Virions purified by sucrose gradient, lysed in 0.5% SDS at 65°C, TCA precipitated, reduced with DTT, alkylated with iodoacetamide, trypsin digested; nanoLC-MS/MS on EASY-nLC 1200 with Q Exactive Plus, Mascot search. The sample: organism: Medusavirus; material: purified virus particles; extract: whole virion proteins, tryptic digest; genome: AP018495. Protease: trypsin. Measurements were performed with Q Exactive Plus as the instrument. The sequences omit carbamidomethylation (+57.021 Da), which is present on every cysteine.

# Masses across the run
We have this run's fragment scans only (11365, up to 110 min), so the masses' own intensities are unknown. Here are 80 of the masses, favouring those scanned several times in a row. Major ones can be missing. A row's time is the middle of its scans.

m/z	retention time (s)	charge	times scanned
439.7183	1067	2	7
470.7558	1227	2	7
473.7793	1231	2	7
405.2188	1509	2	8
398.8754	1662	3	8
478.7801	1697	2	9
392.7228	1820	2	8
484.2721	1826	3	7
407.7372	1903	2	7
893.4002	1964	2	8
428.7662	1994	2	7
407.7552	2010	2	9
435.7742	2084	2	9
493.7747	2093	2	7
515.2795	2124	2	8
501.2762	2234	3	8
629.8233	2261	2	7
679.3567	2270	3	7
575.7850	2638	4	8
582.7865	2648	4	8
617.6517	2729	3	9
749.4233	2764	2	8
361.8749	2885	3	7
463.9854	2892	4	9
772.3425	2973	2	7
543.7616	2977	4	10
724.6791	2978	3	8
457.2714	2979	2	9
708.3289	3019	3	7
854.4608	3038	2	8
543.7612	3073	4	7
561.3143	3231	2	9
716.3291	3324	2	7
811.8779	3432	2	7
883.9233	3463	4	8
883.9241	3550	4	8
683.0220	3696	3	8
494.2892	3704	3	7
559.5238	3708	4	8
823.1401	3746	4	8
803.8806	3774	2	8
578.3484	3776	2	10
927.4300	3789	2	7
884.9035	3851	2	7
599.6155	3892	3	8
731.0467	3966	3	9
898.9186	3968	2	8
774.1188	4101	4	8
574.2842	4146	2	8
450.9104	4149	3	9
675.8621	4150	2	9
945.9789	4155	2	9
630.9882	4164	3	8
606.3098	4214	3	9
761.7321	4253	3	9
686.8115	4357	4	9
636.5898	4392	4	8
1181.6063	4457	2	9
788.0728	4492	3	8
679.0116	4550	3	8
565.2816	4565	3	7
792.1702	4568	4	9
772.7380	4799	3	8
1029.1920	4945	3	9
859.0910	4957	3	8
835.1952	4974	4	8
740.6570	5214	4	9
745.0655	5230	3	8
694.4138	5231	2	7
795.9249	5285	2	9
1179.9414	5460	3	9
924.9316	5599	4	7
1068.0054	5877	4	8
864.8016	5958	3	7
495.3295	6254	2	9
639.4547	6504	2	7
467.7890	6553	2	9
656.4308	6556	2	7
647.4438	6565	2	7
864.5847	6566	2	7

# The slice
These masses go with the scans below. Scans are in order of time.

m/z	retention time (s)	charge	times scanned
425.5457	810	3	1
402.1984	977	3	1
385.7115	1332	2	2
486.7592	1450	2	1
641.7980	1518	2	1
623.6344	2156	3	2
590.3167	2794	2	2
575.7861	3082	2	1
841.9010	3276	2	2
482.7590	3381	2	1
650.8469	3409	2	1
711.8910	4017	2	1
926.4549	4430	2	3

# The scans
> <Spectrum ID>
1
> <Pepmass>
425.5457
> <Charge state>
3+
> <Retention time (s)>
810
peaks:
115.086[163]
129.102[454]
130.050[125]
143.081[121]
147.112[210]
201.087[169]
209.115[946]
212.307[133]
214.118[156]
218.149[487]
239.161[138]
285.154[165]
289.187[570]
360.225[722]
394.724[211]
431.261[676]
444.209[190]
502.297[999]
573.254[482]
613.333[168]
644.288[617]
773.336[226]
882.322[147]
Identified fragments:
- y1 +K, 147.11
- y2 +A, 218.15
- y3 +A, 289.19
- y4 +A, 360.23
- y5 +A, 431.26
- y6 +A, 502.30
- b4, 444.21
- b5 +E, 573.25
- b6 +A, 644.29
- b7 +E, 773.34
- y1-18, 129.10
- y7-18, 613.33
- AA-28 internal, 115.09
- AA internal, 143.08
- EA internal, 201.09
- AAA internal, 214.12
- AAAA internal, 285.15
Rank 1: KADEEAEAAAAAK (very strong)

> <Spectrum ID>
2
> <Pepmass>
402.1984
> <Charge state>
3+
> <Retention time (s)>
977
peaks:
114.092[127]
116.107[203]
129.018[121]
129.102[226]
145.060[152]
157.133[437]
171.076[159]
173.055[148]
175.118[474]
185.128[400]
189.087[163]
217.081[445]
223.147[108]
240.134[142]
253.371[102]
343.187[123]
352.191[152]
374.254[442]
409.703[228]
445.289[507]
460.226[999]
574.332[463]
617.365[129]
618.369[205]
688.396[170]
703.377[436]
Identified fragments:
- y1 +R, 175.12
- y3 +AK, 374.25
- y4 +A, 445.29
- y4^2, 223.15
- y5 +E, 574.33
- y6 +E, 703.38
- y6^2, 352.19
- y7^2 +D, 409.70
- y8^2 +T, 460.23
- b2 +DG, 173.06
- y6-18^2, 343.19
- a2, 145.06
- TD-28 internal, 189.09
- TD internal, 217.08
Rank 1: DGLTDEEAAKR (very strong)

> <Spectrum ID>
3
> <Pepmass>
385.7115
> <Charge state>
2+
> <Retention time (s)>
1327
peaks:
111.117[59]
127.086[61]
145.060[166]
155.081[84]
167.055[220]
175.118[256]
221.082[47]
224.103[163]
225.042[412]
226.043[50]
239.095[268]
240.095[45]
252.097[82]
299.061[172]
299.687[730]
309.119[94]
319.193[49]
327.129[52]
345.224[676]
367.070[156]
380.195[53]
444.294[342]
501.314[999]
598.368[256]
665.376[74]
Identified fragments:
- y1 +R, 175.12
- y3 +GL, 345.22
- y4 +V, 444.29
- y5 +G, 501.31
- y6 +P, 598.37
- y6^2, 299.69
- b4, 327.13
- b3-18, 252.10
- b4-18, 309.12
- a2, 145.06
- GP-28 internal, 127.09
- GP internal, 155.08
Rank 1: DGPGVGLR (very strong)

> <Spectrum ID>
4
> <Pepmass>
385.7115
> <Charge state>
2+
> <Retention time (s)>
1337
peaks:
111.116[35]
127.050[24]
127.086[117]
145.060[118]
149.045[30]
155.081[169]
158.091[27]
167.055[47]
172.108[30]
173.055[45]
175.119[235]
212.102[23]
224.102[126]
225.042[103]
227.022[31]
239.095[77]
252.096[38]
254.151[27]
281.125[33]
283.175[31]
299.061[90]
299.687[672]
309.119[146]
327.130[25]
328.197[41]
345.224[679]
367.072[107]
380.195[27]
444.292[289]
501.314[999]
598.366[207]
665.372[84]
Same precursor as scan 3 and at about the same time. Recurring here: scan 3's b4, y1, y3, y4, y5, y6 and y6^2.
Identified fragments:
- y1 +R, 175.12
- y3 +GL, 345.22
- y4 +V, 444.29
- y5 +G, 501.31
- y6 +P, 598.37
- y6^2, 299.69
- y7^2 +G, 328.20
- b2 +DG, 173.06
- b4 +PG, 327.13
- y1-17, 158.09
- b3-18, 252.10
- b4-18, 309.12
- a2, 145.06
- GP-28 internal, 127.09
- GP internal, 155.08
- GPG internal, 212.10
- PGV internal, 254.15
Rank 1: DGPGVGLR (very strong)

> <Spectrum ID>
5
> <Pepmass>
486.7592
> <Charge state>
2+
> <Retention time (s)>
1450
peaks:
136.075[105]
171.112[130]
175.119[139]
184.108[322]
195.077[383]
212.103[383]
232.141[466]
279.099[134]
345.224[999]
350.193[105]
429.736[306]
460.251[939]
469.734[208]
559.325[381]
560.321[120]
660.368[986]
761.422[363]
Identified fragments:
- y1 +R, 175.12
- y2 +G, 232.14
- y3 +I, 345.22
- y4 +D, 460.25
- y5 +V, 559.33
- y6 +T, 660.37
- y7 +T, 761.42
- y8^2 +P, 429.74
- b2 +NP, 212.10
- b2-17, 195.08
- a2, 184.11
- IG internal, 171.11
Rank 1: NPTTVDIGR (very strong)

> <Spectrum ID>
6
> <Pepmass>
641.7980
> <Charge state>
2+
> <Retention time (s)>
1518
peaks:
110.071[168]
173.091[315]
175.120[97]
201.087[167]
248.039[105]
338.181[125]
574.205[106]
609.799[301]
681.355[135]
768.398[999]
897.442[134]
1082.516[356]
Identified fragments:
- y1 +R, 175.12
- y2 +Y, 338.18
- y5 +TLE, 681.36
- y6 +S, 768.40
- y7 +E, 897.44
- y9 +GQ, 1082.52
- b2 +AE, 201.09
- a2, 173.09
Rank 1: AEGQESTLEYR (strong)

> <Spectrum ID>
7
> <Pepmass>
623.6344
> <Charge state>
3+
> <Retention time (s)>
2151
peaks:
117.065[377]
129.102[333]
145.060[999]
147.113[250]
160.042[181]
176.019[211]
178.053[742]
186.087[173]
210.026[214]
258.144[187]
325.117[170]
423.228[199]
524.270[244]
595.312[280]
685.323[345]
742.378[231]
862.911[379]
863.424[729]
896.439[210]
Identified fragments:
- y1 +K, 147.11
- y3 +FE, 423.23
- y4 +T, 524.27
- y5 +A, 595.31
- y8 +SDV, 896.44
- y12^2, 685.32
- y16^2, 862.91
- b2 +SG, 145.06
- y1-18, 129.10
- y2-18, 258.14
- a2, 117.07
- GQ internal, 186.09
Rank 1: SGGGQLETDKSDVATFEK (strong)

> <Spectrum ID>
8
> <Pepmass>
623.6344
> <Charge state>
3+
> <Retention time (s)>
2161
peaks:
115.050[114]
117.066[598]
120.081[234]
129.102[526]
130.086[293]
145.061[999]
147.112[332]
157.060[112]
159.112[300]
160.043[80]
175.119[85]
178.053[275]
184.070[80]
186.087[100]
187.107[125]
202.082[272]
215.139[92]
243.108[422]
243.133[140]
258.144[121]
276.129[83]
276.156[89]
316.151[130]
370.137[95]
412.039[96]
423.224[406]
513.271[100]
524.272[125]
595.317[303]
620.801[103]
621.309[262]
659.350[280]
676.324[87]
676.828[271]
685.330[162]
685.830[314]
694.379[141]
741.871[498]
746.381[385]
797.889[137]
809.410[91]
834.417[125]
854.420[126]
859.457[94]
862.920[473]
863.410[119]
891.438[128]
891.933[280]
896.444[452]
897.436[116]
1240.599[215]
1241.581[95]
The same precursor as scan 7 and at about the same time. Shared peaks include that scan's b2, y1, y3, y4, y5, y8, y12^2 and y16^2.
Identified fragments:
- y1 +K, 147.11
- y2 +E, 276.16
- y3 +F, 423.22
- y4 +T, 524.27
- y5 +A, 595.32
- y6 +V, 694.38
- y7 +D, 809.41
- y8 +S, 896.44
- y11 +TDK, 1240.60
- y11^2, 620.80
- y12^2 +E, 685.33
- y13^2 +L, 741.87
- y15^2 +GQ, 834.42
- y16^2 +G, 862.92
- y17^2 +G, 891.44
- b2 +SG, 145.06
- b3 +G, 202.08
- y1-18, 129.10
- y1-17, 130.09
- y2-18, 258.14
- y12-18^2, 676.32
- y12-17^2, 676.83
- y16-17^2, 854.42
- b3-18, 184.07
- b5-17, 370.14
- a2, 117.07
- GG internal, 115.05
- GQ internal, 186.09
- LE-28 internal, 215.14
- GGQ internal, 243.11
- LE internal, 243.13
- imm(F), 120.08
Rank 1: SGGGQLETDKSDVATFEK (very strong)

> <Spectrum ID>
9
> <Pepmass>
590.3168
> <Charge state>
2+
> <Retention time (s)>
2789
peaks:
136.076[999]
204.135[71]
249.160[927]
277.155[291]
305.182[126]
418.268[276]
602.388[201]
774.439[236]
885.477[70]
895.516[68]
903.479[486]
Identified fragments:
- y2 +GK, 204.14
- y3 +T, 305.18
- y4 +L, 418.27
- y6 +AI, 602.39
- y8 +GD, 774.44
- y9 +E, 903.48
- b2 +LY, 277.16
- y9-18, 885.48
- a2, 249.16
- imm(Y), 136.08
Rank 1: LYEGDAILTGK (very strong)

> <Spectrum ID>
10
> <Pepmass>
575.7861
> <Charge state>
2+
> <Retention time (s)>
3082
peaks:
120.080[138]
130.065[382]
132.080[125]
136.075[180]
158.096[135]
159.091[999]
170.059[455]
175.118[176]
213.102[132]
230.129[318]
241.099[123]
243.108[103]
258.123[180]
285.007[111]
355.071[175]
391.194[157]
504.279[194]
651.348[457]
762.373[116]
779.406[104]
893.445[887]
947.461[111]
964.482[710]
Identified fragments:
- y1 +R, 175.12
- y3 +SE, 391.19
- y4 +L, 504.28
- y5 +F, 651.35
- y6 +Q, 779.41
- y7 +N, 893.45
- y8 +A, 964.48
- b2 +WA, 258.12
- y6-17, 762.37
- y8-17, 947.46
- a2, 230.13
- NQ internal, 243.11
- imm(F), 120.08
- imm(W), 159.09
Rank 1: WANQFLSER (very strong)

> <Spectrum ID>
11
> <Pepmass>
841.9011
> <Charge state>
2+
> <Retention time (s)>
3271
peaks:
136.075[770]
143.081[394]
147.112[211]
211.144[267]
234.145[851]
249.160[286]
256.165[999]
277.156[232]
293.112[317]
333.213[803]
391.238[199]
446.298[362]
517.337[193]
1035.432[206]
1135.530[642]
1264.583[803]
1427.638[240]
Identified fragments:
- y1 +K, 147.11
- y2 +S, 234.15
- y3 +V, 333.21
- y4 +I, 446.30
- y5 +A, 517.34
- y10, 1135.53
- y11 +E, 1264.58
- y12 +Y, 1427.64
- b2 +AA, 143.08
- b3 +L, 256.17
- b9, 1035.43
- LY-28 internal, 249.16
- LY internal, 277.16
- YE internal, 293.11
- imm(Y), 136.08
Rank 1: AALYEDDQEMAIVSK (very strong)

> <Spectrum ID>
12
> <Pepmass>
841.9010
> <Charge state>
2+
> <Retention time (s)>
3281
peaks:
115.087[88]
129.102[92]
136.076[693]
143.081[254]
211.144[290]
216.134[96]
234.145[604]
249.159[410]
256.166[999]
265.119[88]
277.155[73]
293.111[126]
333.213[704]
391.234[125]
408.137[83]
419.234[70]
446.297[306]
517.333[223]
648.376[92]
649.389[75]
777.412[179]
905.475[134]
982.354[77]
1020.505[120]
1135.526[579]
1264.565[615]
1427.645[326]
The same precursor as scan 11 and at about the same time. The peaks in common include scan 11's b3, y2, y3, y4, y5, y10, y11 and y12.
Identified fragments:
- y2 +SK, 234.15
- y3 +V, 333.21
- y4 +I, 446.30
- y5 +A, 517.33
- y6 +M, 648.38
- y7 +E, 777.41
- y8 +Q, 905.48
- y9 +D, 1020.51
- y10 +D, 1135.53
- y11 +E, 1264.57
- y12 +Y, 1427.65
- b2 +AA, 143.08
- b3 +L, 256.17
- b4 +Y, 419.23
- y1-18, 129.10
- y2-18, 216.13
- a2, 115.09
- a4, 391.23
- LY-28 internal, 249.16
- YE-28 internal, 265.12
- LY internal, 277.16
- YE internal, 293.11
- YED internal, 408.14
- imm(Y), 136.08
Rank 1: AALYEDDQEMAIVSK (very strong)

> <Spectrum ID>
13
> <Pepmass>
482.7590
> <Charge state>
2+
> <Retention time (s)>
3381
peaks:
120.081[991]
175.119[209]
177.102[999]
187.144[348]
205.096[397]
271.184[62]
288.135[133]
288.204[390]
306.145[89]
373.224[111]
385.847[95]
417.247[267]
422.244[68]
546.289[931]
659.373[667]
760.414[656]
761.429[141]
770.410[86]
Identified fragments:
- y1 +R, 175.12
- y2 +L, 288.20
- y3 +E, 417.25
- y4 +E, 546.29
- y5 +L, 659.37
- y6 +T, 760.41
- b2 +GF, 205.10
- b3 +T, 306.15
- b3-18, 288.14
- a2, 177.10
- imm(F), 120.08
Rank 1: GFTLEELR (very strong)

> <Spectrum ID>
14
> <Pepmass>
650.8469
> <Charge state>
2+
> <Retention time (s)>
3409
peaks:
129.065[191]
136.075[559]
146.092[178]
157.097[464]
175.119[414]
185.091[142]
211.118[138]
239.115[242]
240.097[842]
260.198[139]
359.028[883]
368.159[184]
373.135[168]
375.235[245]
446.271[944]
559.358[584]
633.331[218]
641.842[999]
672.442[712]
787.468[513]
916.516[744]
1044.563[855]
Identified fragments:
- y1 +R, 175.12
- y3 +SL, 375.24
- y4 +A, 446.27
- y5 +L, 559.36
- y6 +L, 672.44
- y7 +D, 787.47
- y8 +E, 916.52
- y9 +Q, 1044.56
- b2-18, 239.12
- b2-17, 240.10
- b3-17, 368.16
- precursor-18^2, 641.84
- QED internal, 373.14
Rank 1: QQQEDLLASLR (very strong)

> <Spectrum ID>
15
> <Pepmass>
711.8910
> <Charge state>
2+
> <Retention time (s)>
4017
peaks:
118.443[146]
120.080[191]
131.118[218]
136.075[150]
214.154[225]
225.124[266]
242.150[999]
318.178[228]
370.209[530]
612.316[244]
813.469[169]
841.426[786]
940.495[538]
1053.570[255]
Identified fragments:
- y3 +NGK, 318.18
- y5 +FF, 612.32
- y7 +TQ, 841.43
- y8 +V, 940.50
- y9 +L, 1053.57
- b2 +IQ, 242.15
- b3 +Q, 370.21
- b2-17, 225.12
- a2, 214.15
- imm(F), 120.08
Rank 1: IQQLVTQFFNGK (very strong)

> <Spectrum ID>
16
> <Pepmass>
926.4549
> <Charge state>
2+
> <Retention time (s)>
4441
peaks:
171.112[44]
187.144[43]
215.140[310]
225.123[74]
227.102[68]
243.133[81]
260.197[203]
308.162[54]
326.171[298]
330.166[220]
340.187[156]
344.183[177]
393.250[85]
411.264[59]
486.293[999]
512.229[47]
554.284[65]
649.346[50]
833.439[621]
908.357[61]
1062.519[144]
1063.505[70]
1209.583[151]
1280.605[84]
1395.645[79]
Identified fragments:
- y2 +LK, 260.20
- y4 +PE, 486.29
- y7 +PSY, 833.44
- y9 +ND, 1062.52
- y10 +F, 1209.58
- y11 +A, 1280.61
- y12 +D, 1395.65
- b2 +EL, 243.13
- b3 +T, 344.18
- b2-18, 225.12
- b3-18, 326.17
- b5-18, 554.28
- a2, 215.14
- PE internal, 227.10
- TLD internal, 330.17
- PEL internal, 340.19
Rank 1: ELTLDAFNDPSYPELK (very strong)

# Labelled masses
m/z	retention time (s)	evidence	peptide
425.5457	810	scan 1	KADEEAEAAAAAK
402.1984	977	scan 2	DGLTDEEAAKR
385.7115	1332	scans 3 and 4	DGPGVGLR
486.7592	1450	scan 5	NPTTVDIGR
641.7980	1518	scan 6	AEGQESTLEYR
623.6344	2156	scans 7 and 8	SGGGQLETDKSDVATFEK
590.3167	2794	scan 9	LYEGDAILTGK
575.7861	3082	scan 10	WANQFLSER
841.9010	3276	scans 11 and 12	AALYEDDQEMAIVSK
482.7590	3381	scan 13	GFTLEELR
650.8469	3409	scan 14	QQQEDLLASLR
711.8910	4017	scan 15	IQQLVTQFFNGK
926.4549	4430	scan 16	ELTLDAFNDPSYPELK